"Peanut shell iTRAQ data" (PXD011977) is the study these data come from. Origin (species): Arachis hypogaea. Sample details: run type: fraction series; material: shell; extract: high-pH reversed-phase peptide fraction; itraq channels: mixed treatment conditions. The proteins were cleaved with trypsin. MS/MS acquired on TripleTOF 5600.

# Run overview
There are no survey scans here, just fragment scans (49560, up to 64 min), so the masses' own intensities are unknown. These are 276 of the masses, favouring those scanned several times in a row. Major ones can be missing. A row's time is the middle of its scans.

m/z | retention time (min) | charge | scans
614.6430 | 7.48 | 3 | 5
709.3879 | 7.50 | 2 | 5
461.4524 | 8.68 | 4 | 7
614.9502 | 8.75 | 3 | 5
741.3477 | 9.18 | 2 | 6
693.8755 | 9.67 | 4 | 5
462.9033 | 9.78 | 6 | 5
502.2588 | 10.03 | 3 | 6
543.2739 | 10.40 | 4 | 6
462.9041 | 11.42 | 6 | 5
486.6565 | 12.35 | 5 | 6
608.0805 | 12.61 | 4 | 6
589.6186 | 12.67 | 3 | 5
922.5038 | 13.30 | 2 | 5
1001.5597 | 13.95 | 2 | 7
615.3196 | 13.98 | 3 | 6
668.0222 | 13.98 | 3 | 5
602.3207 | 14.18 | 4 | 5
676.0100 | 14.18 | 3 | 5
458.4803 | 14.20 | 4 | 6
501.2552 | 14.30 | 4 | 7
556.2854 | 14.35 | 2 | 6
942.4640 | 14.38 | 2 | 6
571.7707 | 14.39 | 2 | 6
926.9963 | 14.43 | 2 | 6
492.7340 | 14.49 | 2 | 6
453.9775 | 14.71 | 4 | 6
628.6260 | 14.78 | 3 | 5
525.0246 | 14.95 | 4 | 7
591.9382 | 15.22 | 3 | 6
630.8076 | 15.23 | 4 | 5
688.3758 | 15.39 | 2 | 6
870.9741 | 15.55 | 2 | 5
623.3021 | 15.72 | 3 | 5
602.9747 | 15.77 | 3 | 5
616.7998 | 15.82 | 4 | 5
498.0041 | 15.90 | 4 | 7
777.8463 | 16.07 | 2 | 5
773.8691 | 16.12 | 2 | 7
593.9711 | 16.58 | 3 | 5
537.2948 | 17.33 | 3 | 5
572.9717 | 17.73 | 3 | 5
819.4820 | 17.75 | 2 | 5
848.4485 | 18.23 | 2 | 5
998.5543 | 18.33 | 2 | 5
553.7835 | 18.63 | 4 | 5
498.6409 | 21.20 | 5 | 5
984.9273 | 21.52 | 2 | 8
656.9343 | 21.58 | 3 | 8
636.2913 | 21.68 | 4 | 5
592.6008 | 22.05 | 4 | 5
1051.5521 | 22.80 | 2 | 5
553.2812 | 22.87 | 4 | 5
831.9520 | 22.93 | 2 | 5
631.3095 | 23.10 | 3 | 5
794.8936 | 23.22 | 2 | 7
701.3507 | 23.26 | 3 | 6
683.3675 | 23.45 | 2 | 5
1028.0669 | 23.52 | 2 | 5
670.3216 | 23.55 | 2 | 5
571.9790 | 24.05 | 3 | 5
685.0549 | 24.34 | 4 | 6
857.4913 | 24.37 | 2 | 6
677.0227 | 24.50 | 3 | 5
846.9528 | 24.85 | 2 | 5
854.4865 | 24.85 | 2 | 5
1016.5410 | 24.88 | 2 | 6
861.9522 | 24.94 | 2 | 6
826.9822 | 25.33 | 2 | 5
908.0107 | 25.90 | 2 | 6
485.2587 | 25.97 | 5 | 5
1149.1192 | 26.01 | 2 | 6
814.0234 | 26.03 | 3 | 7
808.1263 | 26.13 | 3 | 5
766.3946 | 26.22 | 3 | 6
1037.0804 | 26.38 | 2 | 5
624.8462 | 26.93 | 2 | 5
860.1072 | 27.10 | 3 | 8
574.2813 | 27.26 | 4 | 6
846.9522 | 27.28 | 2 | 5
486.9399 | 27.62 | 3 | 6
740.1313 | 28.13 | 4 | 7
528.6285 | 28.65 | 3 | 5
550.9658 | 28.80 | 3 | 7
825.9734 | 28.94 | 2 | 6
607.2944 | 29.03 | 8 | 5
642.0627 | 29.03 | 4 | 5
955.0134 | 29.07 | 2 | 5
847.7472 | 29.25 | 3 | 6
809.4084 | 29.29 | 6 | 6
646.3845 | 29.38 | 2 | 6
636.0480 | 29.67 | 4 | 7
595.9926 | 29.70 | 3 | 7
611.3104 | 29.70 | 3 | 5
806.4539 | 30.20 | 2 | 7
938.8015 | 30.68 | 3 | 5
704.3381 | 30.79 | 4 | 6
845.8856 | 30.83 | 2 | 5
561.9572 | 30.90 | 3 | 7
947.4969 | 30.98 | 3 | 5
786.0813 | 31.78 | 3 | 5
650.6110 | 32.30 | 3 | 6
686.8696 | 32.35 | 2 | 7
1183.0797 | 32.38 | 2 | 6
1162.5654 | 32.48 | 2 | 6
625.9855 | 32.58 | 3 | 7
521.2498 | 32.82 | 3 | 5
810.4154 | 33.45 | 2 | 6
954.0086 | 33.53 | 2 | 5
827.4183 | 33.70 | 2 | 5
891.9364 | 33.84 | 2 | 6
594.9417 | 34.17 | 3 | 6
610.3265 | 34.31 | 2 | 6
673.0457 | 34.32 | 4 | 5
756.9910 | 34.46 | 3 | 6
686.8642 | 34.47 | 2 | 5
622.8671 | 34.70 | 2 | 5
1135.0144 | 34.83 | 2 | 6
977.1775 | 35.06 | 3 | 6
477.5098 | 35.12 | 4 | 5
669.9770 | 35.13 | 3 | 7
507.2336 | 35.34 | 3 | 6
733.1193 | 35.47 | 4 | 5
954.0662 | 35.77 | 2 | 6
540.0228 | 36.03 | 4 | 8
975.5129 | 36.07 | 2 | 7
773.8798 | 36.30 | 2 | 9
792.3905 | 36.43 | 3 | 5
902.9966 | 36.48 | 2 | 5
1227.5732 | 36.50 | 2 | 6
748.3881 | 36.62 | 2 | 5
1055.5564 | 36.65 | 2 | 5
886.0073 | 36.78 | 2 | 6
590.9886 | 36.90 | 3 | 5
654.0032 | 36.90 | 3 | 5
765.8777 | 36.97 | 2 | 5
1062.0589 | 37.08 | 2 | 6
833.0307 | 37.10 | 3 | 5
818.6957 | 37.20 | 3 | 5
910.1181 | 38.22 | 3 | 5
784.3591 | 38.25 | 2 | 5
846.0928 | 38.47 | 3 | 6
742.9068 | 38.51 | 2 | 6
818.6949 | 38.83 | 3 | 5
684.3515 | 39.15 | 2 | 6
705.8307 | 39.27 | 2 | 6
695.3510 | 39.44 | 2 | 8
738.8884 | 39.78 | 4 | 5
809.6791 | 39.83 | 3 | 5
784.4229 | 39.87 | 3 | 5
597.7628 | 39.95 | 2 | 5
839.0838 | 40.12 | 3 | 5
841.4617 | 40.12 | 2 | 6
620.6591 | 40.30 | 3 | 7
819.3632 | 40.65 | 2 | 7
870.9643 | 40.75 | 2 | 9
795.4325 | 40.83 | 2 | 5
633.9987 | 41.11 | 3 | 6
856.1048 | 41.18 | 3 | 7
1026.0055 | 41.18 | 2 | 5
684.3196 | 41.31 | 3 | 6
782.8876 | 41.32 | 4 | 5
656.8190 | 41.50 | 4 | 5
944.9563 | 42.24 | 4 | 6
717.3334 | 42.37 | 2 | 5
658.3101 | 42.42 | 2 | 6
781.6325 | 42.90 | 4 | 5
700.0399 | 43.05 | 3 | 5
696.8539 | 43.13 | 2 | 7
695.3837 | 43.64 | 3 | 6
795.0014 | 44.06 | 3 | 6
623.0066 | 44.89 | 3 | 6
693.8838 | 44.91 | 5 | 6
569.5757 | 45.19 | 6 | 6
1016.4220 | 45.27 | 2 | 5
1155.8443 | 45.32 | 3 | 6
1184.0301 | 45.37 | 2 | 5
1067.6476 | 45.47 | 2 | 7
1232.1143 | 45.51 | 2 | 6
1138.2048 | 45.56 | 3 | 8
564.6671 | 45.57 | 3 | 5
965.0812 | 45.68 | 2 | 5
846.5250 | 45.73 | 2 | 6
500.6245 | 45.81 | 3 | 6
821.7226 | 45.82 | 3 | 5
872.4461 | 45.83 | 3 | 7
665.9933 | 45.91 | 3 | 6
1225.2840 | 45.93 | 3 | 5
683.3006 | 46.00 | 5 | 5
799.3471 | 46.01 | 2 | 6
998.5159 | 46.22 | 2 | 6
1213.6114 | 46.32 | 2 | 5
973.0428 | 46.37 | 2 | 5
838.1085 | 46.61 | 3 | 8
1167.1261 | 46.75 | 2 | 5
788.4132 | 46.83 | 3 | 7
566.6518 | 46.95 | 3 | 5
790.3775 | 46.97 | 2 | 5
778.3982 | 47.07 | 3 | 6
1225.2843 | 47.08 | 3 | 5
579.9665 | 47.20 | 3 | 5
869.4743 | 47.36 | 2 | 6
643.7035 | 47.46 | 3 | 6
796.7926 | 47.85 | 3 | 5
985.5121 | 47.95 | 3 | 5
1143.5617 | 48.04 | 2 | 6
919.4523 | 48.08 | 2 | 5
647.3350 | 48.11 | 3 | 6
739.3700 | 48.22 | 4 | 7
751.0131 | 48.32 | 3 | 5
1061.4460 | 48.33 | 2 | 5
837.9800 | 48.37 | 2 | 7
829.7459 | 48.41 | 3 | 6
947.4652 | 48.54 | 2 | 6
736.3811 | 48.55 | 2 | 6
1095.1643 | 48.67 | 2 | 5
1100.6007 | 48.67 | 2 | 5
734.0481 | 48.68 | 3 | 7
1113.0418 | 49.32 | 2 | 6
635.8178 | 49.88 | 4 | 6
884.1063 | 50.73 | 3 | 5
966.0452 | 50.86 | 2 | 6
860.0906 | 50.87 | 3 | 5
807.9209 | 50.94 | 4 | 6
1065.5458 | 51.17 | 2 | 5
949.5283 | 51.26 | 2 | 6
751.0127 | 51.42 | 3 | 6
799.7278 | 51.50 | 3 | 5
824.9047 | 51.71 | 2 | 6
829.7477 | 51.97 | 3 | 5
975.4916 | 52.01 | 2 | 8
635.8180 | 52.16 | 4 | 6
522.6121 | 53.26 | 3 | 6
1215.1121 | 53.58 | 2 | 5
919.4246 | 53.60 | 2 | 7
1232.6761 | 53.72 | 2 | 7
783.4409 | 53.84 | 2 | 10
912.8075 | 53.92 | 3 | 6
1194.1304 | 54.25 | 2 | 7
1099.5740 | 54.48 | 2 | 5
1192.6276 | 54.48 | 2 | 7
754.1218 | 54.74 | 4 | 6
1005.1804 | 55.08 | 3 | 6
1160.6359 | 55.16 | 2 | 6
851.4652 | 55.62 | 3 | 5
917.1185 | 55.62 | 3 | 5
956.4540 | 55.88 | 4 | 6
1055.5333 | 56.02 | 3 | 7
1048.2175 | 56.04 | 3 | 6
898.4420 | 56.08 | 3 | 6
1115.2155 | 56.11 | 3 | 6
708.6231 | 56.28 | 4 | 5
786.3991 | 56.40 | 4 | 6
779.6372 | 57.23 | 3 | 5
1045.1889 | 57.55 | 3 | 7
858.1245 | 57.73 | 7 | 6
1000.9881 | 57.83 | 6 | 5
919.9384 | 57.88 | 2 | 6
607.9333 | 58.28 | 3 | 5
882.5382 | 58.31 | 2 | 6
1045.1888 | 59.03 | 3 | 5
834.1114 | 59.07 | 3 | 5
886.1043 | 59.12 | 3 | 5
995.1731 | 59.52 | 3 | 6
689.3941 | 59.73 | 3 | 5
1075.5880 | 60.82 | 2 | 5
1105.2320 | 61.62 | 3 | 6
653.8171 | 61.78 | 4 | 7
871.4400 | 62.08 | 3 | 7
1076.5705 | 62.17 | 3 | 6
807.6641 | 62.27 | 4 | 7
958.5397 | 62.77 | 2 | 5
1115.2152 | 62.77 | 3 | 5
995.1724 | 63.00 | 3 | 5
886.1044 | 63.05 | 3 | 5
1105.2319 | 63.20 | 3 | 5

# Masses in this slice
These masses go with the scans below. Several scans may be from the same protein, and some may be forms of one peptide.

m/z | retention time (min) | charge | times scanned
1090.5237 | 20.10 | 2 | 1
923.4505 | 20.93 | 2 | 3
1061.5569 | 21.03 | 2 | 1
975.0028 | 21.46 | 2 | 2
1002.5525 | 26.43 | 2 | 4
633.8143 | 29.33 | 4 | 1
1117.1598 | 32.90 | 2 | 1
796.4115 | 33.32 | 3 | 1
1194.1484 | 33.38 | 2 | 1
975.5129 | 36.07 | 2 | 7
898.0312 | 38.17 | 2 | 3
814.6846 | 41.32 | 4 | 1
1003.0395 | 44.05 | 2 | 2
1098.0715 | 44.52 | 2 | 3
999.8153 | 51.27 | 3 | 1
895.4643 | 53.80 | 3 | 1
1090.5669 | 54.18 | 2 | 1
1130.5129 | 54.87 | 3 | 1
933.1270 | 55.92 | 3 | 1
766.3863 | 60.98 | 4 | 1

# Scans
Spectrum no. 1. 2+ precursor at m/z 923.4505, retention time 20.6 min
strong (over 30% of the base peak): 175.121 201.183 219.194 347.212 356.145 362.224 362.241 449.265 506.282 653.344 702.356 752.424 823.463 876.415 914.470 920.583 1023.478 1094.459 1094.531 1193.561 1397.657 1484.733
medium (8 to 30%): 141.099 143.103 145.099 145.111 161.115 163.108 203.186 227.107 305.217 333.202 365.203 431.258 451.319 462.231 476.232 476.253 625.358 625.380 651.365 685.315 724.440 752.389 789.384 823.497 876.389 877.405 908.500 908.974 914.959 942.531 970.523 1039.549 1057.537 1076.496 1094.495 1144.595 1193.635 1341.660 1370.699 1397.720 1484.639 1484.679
First choice: [+304.2054]-GSGFVAFSSPEEATR
Confidence: high
Not ruled out: [+304.2054]-GSGFVAFSTPEEASR [very low]
The evidence is split between these peptides.
Matched peaks, assuming the first:
- y1, 175.121
- internal PE, 227.107
- tag ion, 305.217
- y3, 347.212
- internal PEE, 356.145
- b1, 362.241
- b2-H2O, 431.258
- b2, 449.265
- y4, 476.253
- b3, 506.282
- a4, 625.358
- b4, 653.344
- y6-NH3, 685.315
- y6, 702.356
- a5, 724.440
- b5, 752.424
- y7, 789.384
- b6, 823.463
- y8, 876.415
- y8 isotope, 877.405
- parent-H2O^2+, 914.470
- parent-NH3^2+, 914.959
- a7, 942.531
- b7, 970.523
- y9, 1023.478
- b8-H2O, 1039.549
- b8, 1057.537
- y10-H2O, 1076.496
- y10, 1094.495
- b9, 1144.595
- y11, 1193.561
- b11, 1370.699
- y13, 1397.657
- y14, 1484.679

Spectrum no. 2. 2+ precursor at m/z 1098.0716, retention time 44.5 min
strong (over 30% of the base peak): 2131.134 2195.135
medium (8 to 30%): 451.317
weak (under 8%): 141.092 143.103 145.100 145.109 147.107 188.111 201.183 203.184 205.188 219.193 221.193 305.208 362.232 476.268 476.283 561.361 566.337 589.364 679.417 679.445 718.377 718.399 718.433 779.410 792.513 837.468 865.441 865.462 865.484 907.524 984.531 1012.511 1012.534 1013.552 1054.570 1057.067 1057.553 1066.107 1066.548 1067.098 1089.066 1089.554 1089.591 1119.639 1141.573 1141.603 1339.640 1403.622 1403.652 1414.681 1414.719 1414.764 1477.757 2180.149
First choice: [+304.2054]-GNLEFFEM[+15.9949]DLLDK[+304.2054]
Confidence: very high
Matched peaks:
- tag ion, 305.208
- b1, 362.232
- y1, 451.317
- b2, 476.283
- a3, 561.361
- y2, 566.337
- b3, 589.364
- y3, 679.417
- b4, 718.399
- y4, 792.513
- a5, 837.468
- b5, 865.462
- y5, 907.524
- a6, 984.531
- b6, 1012.534
- b6 isotope, 1013.552
- y6, 1054.570
- parent-H2O^2+, 1089.066
- parent-NH3^2+, 1089.554
- b7, 1141.573
- b9-CH4SO, 1339.640
- b9, 1403.652
- y9, 1477.757
- parent, 2195.135

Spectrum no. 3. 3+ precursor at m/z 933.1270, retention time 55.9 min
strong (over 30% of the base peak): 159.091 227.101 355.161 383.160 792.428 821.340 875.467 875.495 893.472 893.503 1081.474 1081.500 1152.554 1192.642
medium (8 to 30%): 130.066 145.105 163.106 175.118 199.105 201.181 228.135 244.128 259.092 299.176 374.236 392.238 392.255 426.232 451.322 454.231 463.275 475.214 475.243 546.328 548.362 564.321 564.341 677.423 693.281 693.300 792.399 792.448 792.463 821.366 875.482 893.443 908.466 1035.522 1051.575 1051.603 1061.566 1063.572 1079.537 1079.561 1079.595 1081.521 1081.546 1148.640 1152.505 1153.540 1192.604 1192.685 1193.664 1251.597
First choice: [+304.2054]-SATLDTWLPEQVAFIQSMGNER
Confidence: very high
Matched peaks:
- imm. W, 159.091
- y1, 175.118
- internal PEQ, 355.161
- b1, 392.238
- internal PEQV, 454.231
- b2, 463.275
- y4, 475.214
- b3-H2O, 546.328
- b3, 564.321
- b4, 677.423
- y6, 693.300
- b5, 792.448
- y7, 821.366
- b6-H2O, 875.482
- b6, 893.503
- a7, 1051.575
- b7-H2O, 1061.566
- b7, 1079.561
- y9, 1081.500
- y10, 1152.554
- y10 isotope, 1153.540
- b8, 1192.642
- b8 isotope, 1193.664
- y11, 1251.597

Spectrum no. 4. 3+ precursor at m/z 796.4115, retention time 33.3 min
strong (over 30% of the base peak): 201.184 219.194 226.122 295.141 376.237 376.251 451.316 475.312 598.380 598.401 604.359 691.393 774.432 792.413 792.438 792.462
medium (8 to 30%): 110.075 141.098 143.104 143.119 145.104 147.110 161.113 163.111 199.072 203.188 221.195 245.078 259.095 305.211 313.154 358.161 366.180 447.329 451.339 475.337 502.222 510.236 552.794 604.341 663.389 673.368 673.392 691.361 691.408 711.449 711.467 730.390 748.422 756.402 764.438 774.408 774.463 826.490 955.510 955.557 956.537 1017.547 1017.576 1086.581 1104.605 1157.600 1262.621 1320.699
First choice: [+304.2054]-AVESTPQSASGIEDLFK[+304.2054]
Confidence: very high
Matched peaks:
- internal PQ, 226.122
- internal ED, 245.078
- internal PQS-H2O, 295.141
- tag ion, 305.211
- internal PQS, 313.154
- internal IED, 358.161
- b1, 376.251
- a2, 447.329
- y1, 451.316
- b2, 475.312
- y2, 598.380
- b3, 604.359
- a4, 663.389
- b4-H2O, 673.392
- b4, 691.393
- y3, 711.467
- a5, 764.438
- b5-H2O, 774.432
- b5, 792.438
- y4, 826.490
- y5, 955.557
- b7, 1017.547
- b8-H2O, 1086.581
- b8, 1104.605
- b9-H2O, 1157.600
- b10, 1262.621

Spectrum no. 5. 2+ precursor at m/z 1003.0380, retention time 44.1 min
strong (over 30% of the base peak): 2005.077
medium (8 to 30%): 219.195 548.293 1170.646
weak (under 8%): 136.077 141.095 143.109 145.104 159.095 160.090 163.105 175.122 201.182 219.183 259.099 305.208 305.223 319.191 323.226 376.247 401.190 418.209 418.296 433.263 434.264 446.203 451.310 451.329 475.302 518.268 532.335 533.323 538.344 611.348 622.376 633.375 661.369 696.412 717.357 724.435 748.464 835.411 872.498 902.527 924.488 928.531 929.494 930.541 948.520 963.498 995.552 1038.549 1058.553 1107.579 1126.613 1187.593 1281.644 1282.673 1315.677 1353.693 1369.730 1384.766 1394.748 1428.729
First choice: [+304.2054]-QDISSLWFLC[+57.0215]K[+304.2054]
Confidence: very high
Matched peaks:
- imm. W, 159.095
- tag ion, 305.208
- b1, 433.263
- y1, 451.310
- b2, 548.293
- y2, 611.348
- a3, 633.375
- b3, 661.369
- y3, 724.435
- b5, 835.411
- b6, 948.520
- y6, 1170.646
- b8, 1281.644
- b9, 1394.748
- parent, 2005.077

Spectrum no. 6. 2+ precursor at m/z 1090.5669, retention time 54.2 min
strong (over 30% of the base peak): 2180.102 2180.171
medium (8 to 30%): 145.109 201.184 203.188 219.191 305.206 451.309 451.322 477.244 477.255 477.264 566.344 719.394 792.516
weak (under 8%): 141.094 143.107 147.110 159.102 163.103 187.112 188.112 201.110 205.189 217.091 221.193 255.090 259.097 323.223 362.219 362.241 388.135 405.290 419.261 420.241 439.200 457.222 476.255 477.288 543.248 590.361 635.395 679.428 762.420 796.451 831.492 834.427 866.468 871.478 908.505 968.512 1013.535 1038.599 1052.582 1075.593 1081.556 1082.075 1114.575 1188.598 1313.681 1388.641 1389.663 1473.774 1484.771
Against scan 2, this peptide measures about 15.01 Da lighter. Shared peaks include that scan's b1, y1, y2, y3 and y4. Moved by the same mass: scan 2's b9 to 1388.641.
First choice: [+304.2054]-GN[+0.9840]LEFFEMDLLDK[+304.2054]
Confidence: very high
Matched peaks:
- b1, 362.241
- y1, 451.322
- b2, 477.264
- y2, 566.344
- b3, 590.361
- y3, 679.428
- b4, 719.394
- y4, 792.516
- b5, 866.468
- b6, 1013.535
- y6, 1038.599
- parent-H2O^2+, 1081.556
- parent-NH3^2+, 1082.075
- b9, 1388.641
- b9 isotope, 1389.663
- parent, 2180.171

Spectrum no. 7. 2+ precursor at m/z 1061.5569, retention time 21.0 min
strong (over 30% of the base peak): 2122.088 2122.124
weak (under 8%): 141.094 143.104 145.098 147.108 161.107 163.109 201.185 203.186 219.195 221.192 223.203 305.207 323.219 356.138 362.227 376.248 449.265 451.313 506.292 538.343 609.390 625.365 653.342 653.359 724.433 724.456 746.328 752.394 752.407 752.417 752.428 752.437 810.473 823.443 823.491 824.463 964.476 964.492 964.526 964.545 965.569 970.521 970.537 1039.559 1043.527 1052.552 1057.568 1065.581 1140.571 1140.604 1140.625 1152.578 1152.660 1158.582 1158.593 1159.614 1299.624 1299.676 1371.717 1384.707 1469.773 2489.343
First choice: [+304.2054]-GSGFVAFSTPEEASK[+304.2054]
Confidence: very high
Matched peaks:
- b1, 362.227
- b2, 449.265
- y1, 451.313
- b3, 506.292
- y2, 538.343
- y3, 609.390
- a4, 625.365
- b4, 653.359
- a5, 724.433
- b5, 752.428
- b6, 823.443
- y6, 964.526
- b7, 970.537
- b8-H2O, 1039.559
- parent-H2O^2+, 1052.552
- b8, 1057.568
- y7, 1065.581
- b9-H2O, 1140.604
- y8, 1152.578
- b9, 1158.593
- b9 isotope, 1159.614
- y9, 1299.676
- b11, 1384.707
- y11, 1469.773
- parent, 2122.124

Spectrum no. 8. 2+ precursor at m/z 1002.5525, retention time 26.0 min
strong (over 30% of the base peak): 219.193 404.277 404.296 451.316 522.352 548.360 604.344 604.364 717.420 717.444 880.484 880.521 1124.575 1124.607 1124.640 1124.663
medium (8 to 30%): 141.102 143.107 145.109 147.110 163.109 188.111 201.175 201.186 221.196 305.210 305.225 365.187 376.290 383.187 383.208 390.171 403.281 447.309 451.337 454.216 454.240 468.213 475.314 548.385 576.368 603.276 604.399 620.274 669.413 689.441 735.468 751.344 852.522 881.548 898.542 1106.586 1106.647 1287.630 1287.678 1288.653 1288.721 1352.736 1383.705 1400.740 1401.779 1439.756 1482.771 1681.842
First choice: [+304.2054]-VAELYPEYNVAK[+304.2054]
Confidence: very high
Matched peaks:
- tag ion, 305.210
- a1, 376.290
- internal YPE, 390.171
- b1, 404.277
- a2, 447.309
- y1, 451.316
- b2, 475.314
- y2, 522.352
- a3, 576.368
- internal PEYNV, 603.276
- b3, 604.364
- y3-NH3, 604.399
- a4, 689.441
- b4, 717.444
- y4, 735.468
- b5, 880.521
- y5, 898.542
- b7, 1106.586
- y7, 1124.640
- y8, 1287.678
- b9, 1383.705
- y9, 1400.740
- b10, 1482.771

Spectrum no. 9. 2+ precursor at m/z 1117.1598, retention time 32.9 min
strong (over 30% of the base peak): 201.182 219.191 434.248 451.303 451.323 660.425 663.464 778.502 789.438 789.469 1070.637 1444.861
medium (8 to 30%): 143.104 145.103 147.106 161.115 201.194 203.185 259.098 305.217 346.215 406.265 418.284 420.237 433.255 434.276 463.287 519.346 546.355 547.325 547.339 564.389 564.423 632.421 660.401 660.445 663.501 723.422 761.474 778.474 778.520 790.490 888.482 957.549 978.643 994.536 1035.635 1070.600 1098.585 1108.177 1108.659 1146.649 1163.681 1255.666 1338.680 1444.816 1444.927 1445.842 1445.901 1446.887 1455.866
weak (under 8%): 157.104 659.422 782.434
First choice: [+304.2054]-EILEPAIQGTVN[+0.9840]VLK[+304.2054]
Confidence: very high
Matched peaks:
- tag ion, 305.217
- a1, 406.265
- b1, 434.248
- y1-NH3, 434.276
- y1, 451.323
- a2, 519.346
- b2, 547.339
- y2, 564.389
- a3, 632.421
- b3, 660.425
- y3, 663.464
- y4-NH3, 761.474
- y12-H2O^2+, 778.474
- y4, 778.502
- b4, 789.469
- b6, 957.549
- y6, 978.643
- y7, 1035.635
- b7, 1070.637
- parent-H2O^2+, 1108.177
- parent-NH3^2+, 1108.659
- y8-NH3, 1146.649
- y8, 1163.681
- y11, 1444.861
- y11 isotope, 1445.842
- b11, 1455.866

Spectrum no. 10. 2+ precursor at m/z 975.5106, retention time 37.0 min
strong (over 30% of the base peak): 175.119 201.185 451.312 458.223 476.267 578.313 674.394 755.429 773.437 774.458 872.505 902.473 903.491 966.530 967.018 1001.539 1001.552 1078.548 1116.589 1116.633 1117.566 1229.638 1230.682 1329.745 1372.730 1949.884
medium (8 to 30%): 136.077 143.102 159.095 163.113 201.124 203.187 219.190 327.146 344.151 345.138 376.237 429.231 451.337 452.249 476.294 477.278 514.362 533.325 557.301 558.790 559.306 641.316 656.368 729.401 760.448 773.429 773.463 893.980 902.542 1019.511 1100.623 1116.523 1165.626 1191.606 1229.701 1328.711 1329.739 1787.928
First choice: [+304.2054]-ASDSANLDSAAELLIR
Confidence: high
Matched peaks:
- y1, 175.119
- b1, 376.237
- y4, 514.362
- b3, 578.313
- y8, 872.505
- parent-H2O^2+, 966.530
- parent-NH3^2+, 967.018
- b8, 1078.548
- y10, 1100.623
- y13, 1372.730

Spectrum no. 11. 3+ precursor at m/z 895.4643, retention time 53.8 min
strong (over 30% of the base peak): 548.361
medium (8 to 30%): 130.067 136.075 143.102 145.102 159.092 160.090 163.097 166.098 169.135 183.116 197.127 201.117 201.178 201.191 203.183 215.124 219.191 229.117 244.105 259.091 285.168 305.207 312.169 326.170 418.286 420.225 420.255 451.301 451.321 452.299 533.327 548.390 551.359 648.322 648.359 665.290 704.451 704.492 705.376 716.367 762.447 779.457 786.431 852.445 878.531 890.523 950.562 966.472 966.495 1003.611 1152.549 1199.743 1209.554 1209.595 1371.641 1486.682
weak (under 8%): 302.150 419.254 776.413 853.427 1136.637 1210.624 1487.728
First choice: [+304.2054]-DLNGFNWGYNPVLWGVPK[+304.2054]
Confidence: very high
Matched peaks:
- imm. Y, 136.075
- imm. W, 159.092
- tag ion, 305.207
- b1, 420.225
- y1, 451.321
- b2, 533.327
- y2, 548.361
- y4, 704.451
- y5, 890.523
- y6, 1003.611
- y8, 1199.743
- b9, 1371.641

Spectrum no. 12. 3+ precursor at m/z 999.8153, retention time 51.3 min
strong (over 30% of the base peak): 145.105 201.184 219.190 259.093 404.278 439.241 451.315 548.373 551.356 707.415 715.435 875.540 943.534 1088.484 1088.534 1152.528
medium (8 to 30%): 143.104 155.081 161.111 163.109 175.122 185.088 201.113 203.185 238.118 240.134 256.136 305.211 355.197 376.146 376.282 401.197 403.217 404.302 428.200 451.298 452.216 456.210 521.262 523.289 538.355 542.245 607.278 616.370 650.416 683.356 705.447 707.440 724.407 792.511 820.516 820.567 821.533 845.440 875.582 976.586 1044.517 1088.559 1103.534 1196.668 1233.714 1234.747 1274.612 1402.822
First choice: [+304.2054]-VPDVPMPGVAGGMFSVPYDVAGM[+15.9949]PMR
Confidence: moderate
Not ruled out: [+304.2054]-VPDVPMPGVAGGMFSVPYDVAGMPM[+15.9949]R [very low]
Same sequence; the site is what is uncertain.
Matched peaks, assuming the first:
- y1, 175.122
- a1, 376.282
- y3, 403.217
- b1, 404.278
- y5, 607.278
- b3, 616.370
- b4, 715.435
- b6, 943.534
- y10-CH4SO, 1088.534
- y10, 1152.528
- b9, 1196.668

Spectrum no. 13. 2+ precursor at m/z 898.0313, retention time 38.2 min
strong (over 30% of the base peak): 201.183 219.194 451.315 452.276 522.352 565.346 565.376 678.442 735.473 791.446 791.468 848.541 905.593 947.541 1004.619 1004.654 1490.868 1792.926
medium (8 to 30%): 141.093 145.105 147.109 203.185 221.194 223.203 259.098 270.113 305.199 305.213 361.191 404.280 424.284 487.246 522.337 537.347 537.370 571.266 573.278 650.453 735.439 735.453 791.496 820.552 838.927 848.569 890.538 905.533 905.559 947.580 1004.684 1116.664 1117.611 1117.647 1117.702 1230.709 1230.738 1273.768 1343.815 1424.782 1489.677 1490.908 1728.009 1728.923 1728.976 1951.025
First choice: [+304.2054]-FLLGIGVPGDAK[+304.2054]
Confidence: very high
Matched peaks:
- tag ion, 305.213
- a1, 424.284
- y1, 451.315
- b1, 452.276
- y2, 522.352
- a2, 537.370
- b2, 565.376
- a3, 650.453
- b3, 678.442
- b4, 735.473
- y5, 791.446
- a5, 820.552
- b5, 848.541
- y6, 890.538
- b6, 905.593
- y7, 947.541
- b7, 1004.654
- y9, 1117.647
- y10, 1230.738
- b10, 1273.768
- y11, 1343.815

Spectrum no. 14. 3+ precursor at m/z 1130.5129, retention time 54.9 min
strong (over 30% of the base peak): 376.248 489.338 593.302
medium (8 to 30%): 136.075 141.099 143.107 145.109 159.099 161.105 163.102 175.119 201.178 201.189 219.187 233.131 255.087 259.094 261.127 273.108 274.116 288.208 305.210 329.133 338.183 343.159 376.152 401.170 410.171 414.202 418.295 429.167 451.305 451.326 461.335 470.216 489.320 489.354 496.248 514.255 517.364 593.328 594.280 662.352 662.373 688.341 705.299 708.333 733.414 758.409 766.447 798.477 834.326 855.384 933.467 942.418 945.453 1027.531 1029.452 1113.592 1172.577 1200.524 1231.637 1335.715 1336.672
First choice: [+304.2054]-ALPYYDGFGGFGDSFGSFGNSSFDPASYR
Confidence: high
Matched peaks:
- imm. Y, 136.075
- y1, 175.119
- tag ion, 305.210
- y2, 338.183
- b1, 376.248
- a2, 461.335
- b2, 489.338
- y4, 496.248
- y5, 593.302
- y6, 708.333
- y7, 855.384
- y8, 942.418
- b6, 1027.531
- y9, 1029.452
- y11, 1200.524
- b8, 1231.637

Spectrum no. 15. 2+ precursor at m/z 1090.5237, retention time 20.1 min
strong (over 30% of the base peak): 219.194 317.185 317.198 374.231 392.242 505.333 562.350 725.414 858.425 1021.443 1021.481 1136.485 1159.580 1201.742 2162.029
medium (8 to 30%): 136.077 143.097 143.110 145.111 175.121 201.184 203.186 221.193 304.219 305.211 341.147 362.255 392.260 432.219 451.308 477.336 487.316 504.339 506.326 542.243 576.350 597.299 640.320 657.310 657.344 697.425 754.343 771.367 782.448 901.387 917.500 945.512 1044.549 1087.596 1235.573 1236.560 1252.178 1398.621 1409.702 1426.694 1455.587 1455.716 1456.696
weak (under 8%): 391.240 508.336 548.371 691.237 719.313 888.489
First choice: [+304.2054]-SLGYGYVN[+0.9840]YSNPQDAAR
Confidence: very high
Matched peaks:
- imm. Y, 136.077
- y1, 175.121
- tag ion, 305.211
- y3, 317.198
- internal PQD, 341.147
- b1, 392.242
- y4, 432.219
- a2, 477.336
- b2-H2O, 487.316
- b2, 505.333
- b3, 562.350
- y6-NH3, 640.320
- y6, 657.344
- a4, 697.425
- y13-H2O^2+, 719.313
- b4, 725.414
- y7-NH3, 754.343
- y7, 771.367
- b5, 782.448
- y8, 858.425
- a6, 917.500
- b6, 945.512
- y9, 1021.481
- b7, 1044.549
- y10, 1136.485
- b8, 1159.580
- y11, 1235.573
- y11 isotope, 1236.560
- y12, 1398.621
- b10, 1409.702
- y13, 1455.716
- y13 isotope, 1456.696

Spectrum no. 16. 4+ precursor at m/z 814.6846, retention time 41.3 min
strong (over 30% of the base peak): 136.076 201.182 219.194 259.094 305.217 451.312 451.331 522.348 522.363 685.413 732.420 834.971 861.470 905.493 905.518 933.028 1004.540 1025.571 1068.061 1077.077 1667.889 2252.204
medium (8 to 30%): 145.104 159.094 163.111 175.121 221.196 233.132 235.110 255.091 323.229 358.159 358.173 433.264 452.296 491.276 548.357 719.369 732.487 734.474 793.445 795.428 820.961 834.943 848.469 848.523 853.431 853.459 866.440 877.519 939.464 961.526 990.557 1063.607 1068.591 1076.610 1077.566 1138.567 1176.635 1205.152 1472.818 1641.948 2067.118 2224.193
First choice: [+304.2054]-QEGLEVLGWRPVPVNSSVVGYYAK[+304.2054]
Confidence: very high
Matched peaks:
- imm. Y, 136.076
- imm. W, 159.094
- b1, 433.264
- y1, 451.312
- y2, 522.348
- y3, 685.413
- b4, 732.420
- b12^2+, 834.971
- y4, 848.469
- b5, 861.470
- y5, 905.493
- b14^2+, 933.028
- y15-H2O^2+, 961.526
- y6, 1004.540
- y16^2+, 1063.607
- b17-H2O^2+, 1068.061
- b17-NH3^2+, 1068.591
- b17^2+, 1077.077
- b17^2+ isotope, 1077.566
- b10, 1472.818
- a18, 2224.193
- b18, 2252.204

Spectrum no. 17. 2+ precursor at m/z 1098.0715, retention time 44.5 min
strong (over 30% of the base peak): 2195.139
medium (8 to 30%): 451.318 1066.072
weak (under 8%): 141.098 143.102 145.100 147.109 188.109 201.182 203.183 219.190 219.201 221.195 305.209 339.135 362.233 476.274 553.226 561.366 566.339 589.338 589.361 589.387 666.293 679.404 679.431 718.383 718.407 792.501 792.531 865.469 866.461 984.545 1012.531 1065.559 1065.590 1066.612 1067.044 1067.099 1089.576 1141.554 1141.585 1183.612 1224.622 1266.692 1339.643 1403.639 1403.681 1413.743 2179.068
Same precursor as scan 2 and at about the same time. The peaks in common include that scan's b5, b6, b7, b9, y1, y2, y3 and y4.
First choice: [+304.2054]-GNLEFFEM[+15.9949]DLLDK[+304.2054]
Confidence: very high
Matched peaks:
- tag ion, 305.209
- b1, 362.233
- y1, 451.318
- b2, 476.274
- internal EFFE, 553.226
- a3, 561.366
- y2, 566.339
- b3, 589.361
- y3, 679.431
- b4, 718.407
- y4, 792.501
- b5, 865.469
- b5 isotope, 866.461
- a6, 984.545
- b6, 1012.531
- parent-CH4SO^2+, 1066.072
- parent-NH3^2+, 1089.576
- b7, 1141.585
- y7, 1183.612
- b8-CH4SO, 1224.622
- y8-CH4SO, 1266.692
- b9-CH4SO, 1339.643
- b9, 1403.639
- y9-CH4SO, 1413.743
- parent, 2195.139

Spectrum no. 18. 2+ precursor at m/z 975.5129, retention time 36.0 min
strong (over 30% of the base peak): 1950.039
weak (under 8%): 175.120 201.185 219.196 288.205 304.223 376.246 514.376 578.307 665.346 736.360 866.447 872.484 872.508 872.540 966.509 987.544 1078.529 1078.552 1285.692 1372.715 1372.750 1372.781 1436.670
Same precursor as scan 10. Shared peaks include scan 10's b1, b3, b8, y1, y8 and y13.
First choice: [+304.2054]-ASDSANLDSAAELLIR
Confidence: very high
Matched peaks:
- y1, 175.120
- y2, 288.205
- b1, 376.246
- y4, 514.376
- b3, 578.307
- b4, 665.346
- b5, 736.360
- y8, 872.508
- parent-H2O^2+, 966.509
- y9, 987.544
- b8, 1078.529
- y12, 1285.692
- y13, 1372.750
- b12, 1436.670
- parent, 1950.039

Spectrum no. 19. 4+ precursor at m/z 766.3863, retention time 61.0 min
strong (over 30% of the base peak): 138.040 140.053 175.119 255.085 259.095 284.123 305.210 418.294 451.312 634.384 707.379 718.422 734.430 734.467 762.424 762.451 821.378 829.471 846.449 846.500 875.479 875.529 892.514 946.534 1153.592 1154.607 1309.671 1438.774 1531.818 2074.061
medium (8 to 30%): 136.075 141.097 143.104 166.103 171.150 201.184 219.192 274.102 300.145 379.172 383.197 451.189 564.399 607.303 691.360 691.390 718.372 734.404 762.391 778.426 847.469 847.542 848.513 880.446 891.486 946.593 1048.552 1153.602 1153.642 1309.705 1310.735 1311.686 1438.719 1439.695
First choice: unidentified

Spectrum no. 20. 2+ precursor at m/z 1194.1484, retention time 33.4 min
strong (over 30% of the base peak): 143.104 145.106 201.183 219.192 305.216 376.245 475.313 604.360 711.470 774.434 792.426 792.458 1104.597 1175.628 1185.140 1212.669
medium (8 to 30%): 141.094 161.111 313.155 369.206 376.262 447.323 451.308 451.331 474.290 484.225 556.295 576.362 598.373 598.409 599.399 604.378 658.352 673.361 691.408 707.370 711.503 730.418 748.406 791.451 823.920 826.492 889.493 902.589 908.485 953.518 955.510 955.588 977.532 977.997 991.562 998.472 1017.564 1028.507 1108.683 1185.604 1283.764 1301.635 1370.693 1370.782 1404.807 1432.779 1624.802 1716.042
Same neutral mass as scan 4, in a different charge state and at about the same time. Shared peaks include that scan's b4, b5, b7, b8, y1, y2, y3 and y4.
First choice: [+304.2054]-AVESTPQSASGIEDLFK[+304.2054]
Confidence: very high
Matched peaks:
- tag ion, 305.216
- internal PQS, 313.155
- b1, 376.245
- a2, 447.323
- y1, 451.308
- b2, 475.313
- a3, 576.362
- y2, 598.373
- b3, 604.360
- b4-H2O, 673.361
- b4, 691.408
- y3, 711.470
- b5-H2O, 774.434
- b5, 792.426
- y4, 826.492
- b6, 889.493
- y5, 955.510
- b7, 1017.564
- b8, 1104.597
- b9, 1175.628
- parent-H2O^2+, 1185.140
- parent-NH3^2+, 1185.604
- y8, 1212.669
- y9, 1283.764
- b11-H2O, 1301.635
- y10, 1370.782
- b12, 1432.779

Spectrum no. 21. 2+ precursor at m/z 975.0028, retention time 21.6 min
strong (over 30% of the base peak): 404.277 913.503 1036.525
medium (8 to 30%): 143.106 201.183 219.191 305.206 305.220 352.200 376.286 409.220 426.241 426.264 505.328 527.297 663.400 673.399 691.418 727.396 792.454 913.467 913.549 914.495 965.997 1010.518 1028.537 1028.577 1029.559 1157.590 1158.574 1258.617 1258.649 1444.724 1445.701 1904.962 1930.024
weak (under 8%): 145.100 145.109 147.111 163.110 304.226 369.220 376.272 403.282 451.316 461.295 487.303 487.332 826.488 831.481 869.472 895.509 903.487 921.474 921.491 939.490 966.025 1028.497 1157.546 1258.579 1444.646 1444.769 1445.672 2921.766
First choice: [+304.2054]-VTWTEN[+0.9840]SVTVTGPPR
Confidence: very high
Matched peaks:
- tag ion, 305.206
- y3-NH3, 352.200
- y3, 369.220
- a1, 376.286
- b1, 404.277
- y4-NH3, 409.220
- y4, 426.241
- b2-H2O, 487.332
- b2, 505.328
- y5, 527.297
- a3, 663.400
- b3-H2O, 673.399
- b3, 691.418
- y7, 727.396
- b4, 792.454
- y8, 826.488
- y9-H2O, 895.509
- b5-H2O, 903.487
- y9, 913.503
- y9 isotope, 914.495
- b5, 921.491
- parent-H2O^2+, 966.025
- y10-H2O, 1010.518
- y10, 1028.537
- b6, 1036.525
- y11, 1157.590
- y11 isotope, 1158.574
- y12, 1258.617
- y13, 1444.724

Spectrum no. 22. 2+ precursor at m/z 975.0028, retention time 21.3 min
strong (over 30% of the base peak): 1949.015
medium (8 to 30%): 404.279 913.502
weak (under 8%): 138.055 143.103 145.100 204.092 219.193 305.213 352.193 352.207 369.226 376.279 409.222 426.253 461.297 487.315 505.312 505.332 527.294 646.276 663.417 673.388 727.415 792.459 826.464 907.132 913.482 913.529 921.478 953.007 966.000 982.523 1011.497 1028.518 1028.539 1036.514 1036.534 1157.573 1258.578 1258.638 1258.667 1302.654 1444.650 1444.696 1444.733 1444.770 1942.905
The same precursor as scan 21 and at about the same time. Shared peaks include that scan's b6, y3, y5, y9, y10, y11, y12 and y13.
First choice: [+304.2054]-VTWTEN[+0.9840]SVTVTGPPR
Confidence: very high
Matched peaks:
- tag ion, 305.213
- y3-NH3, 352.193
- y3, 369.226
- a1, 376.279
- b1, 404.279
- y4-NH3, 409.222
- y4, 426.253
- b2-H2O, 487.315
- b2, 505.332
- y5, 527.294
- a3, 663.417
- b3-H2O, 673.388
- y7, 727.415
- b4, 792.459
- y8, 826.464
- y9, 913.502
- b5, 921.478
- parent-H2O^2+, 966.000
- y10-NH3, 1011.497
- y10, 1028.539
- b6, 1036.534
- y11, 1157.573
- y12, 1258.638
- y13, 1444.696
- parent, 1949.015

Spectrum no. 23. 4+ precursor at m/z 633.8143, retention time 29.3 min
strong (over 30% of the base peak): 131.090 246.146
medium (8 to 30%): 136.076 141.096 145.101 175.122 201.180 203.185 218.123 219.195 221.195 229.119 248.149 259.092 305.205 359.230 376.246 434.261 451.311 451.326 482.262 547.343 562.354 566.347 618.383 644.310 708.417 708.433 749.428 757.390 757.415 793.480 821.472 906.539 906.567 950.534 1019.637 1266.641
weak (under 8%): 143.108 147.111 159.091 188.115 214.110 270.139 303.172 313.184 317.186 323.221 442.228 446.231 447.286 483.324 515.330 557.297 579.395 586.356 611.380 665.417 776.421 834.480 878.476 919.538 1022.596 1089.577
First choice: no peptide assigned

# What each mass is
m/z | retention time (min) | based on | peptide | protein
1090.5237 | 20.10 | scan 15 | [+304.2054]-SLGYGYVN[+0.9840]YSNPQDAAR | Polyadenylate-binding protein (A0A444X3D0)
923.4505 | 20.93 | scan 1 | [+304.2054]-GSGFVAFSSPEEATR | a variant or close relative of Polyadenylate-binding protein (A0A444X3D0)
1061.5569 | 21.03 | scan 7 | [+304.2054]-GSGFVAFSTPEEASK[+304.2054] | a variant or close relative of Polyadenylate-binding protein (A0A444X3D0)
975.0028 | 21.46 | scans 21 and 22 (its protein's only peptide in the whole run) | [+304.2054]-VTWTEN[+0.9840]SVTVTGPPR | 3-phosphoshikimate 1-carboxyvinyltransferase (A0A445E9D3) (rests on one peptide)
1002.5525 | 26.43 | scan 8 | [+304.2054]-VAELYPEYNVAK[+304.2054] | NAD-dependent epimerase/dehydratase domain-containing protein (A0A445EVS5)
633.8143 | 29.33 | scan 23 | no label | -
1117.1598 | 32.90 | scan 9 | [+304.2054]-EILEPAIQGTVN[+0.9840]VLK[+304.2054] | NAD-dependent epimerase/dehydratase domain-containing protein (A0A445EVS5)
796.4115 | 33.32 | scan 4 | [+304.2054]-AVESTPQSASGIEDLFK[+304.2054] | Arf-GAP domain-containing protein (A0A444Y4L8)
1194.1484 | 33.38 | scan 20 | [+304.2054]-AVESTPQSASGIEDLFK[+304.2054] | Arf-GAP domain-containing protein (A0A444Y4L8)
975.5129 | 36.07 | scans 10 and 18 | [+304.2054]-ASDSANLDSAAELLIR | glutamate synthase (ferredoxin) (A0A444YHX7)
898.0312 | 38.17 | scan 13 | [+304.2054]-FLLGIGVPGDAK[+304.2054] | a variant or close relative of Dolichyl-diphosphooligosaccharide--protein glycosyltransferase subunit 2 (A0A445CPR3)
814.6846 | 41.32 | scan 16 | [+304.2054]-QEGLEVLGWRPVPVNSSVVGYYAK[+304.2054] | glutamate synthase (ferredoxin) (A0A444YHX7)
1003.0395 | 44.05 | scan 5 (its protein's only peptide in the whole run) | [+304.2054]-QDISSLWFLC[+57.0215]K[+304.2054] | Multiple inositol polyphosphate phosphatase 1 (A0A445B383) (rests on one peptide)
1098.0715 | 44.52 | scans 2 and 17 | [+304.2054]-GNLEFFEM[+15.9949]DLLDK[+304.2054] | NAD-dependent epimerase/dehydratase domain-containing protein (A0A445EVS5)
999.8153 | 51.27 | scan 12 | [+304.2054]-VPDVPMPGVAGGMFSVPYDVAGM[+15.9949]PMR (site uncertain) | Polyadenylate-binding protein (A0A444X3D0)
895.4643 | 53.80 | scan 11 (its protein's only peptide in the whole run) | [+304.2054]-DLNGFNWGYNPVLWGVPK[+304.2054] | Glycosyl hydrolase family 13 catalytic domain-containing protein (A0A445BGR2) (rests on one peptide)
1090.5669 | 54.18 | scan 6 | [+304.2054]-GN[+0.9840]LEFFEMDLLDK[+304.2054] | NAD-dependent epimerase/dehydratase domain-containing protein (A0A445EVS5)
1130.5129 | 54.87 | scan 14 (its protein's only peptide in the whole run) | [+304.2054]-ALPYYDGFGGFGDSFGSFGNSSFDPASYR | RRM domain-containing protein (A0A445E108) (rests on one peptide)
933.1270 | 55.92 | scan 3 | [+304.2054]-SATLDTWLPEQVAFIQSMGNER | Arf-GAP domain-containing protein (A0A444Y4L8)
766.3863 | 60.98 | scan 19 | no label | -

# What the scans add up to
- Scans 1, 7, 12 and 15: 4 peptides of Polyadenylate-binding protein (Ahy_B10g103251, A0A444X3D0) or of its close relatives.
- Scans 2, 6, 8, 9 and 17: 3 peptides of NAD-dependent epimerase/dehydratase domain-containing protein (Ahy_A01g004331, A0A445EVS5). These scans cover residues 53-65, 96-110 and 262-273 of its 319 residues.
- Scans 3, 4 and 20: 2 peptides of Arf-GAP domain-containing protein (Ahy_B08g092826, A0A444Y4L8). These scans cover residues 80-101 and 292-308 of its 489 residues.
- Scans 10, 16 and 18: 2 peptides of glutamate synthase (ferredoxin) (Ahy_B06g080360, A0A444YHX7). These scans cover residues 207-230 and 380-395 of its 1661 residues.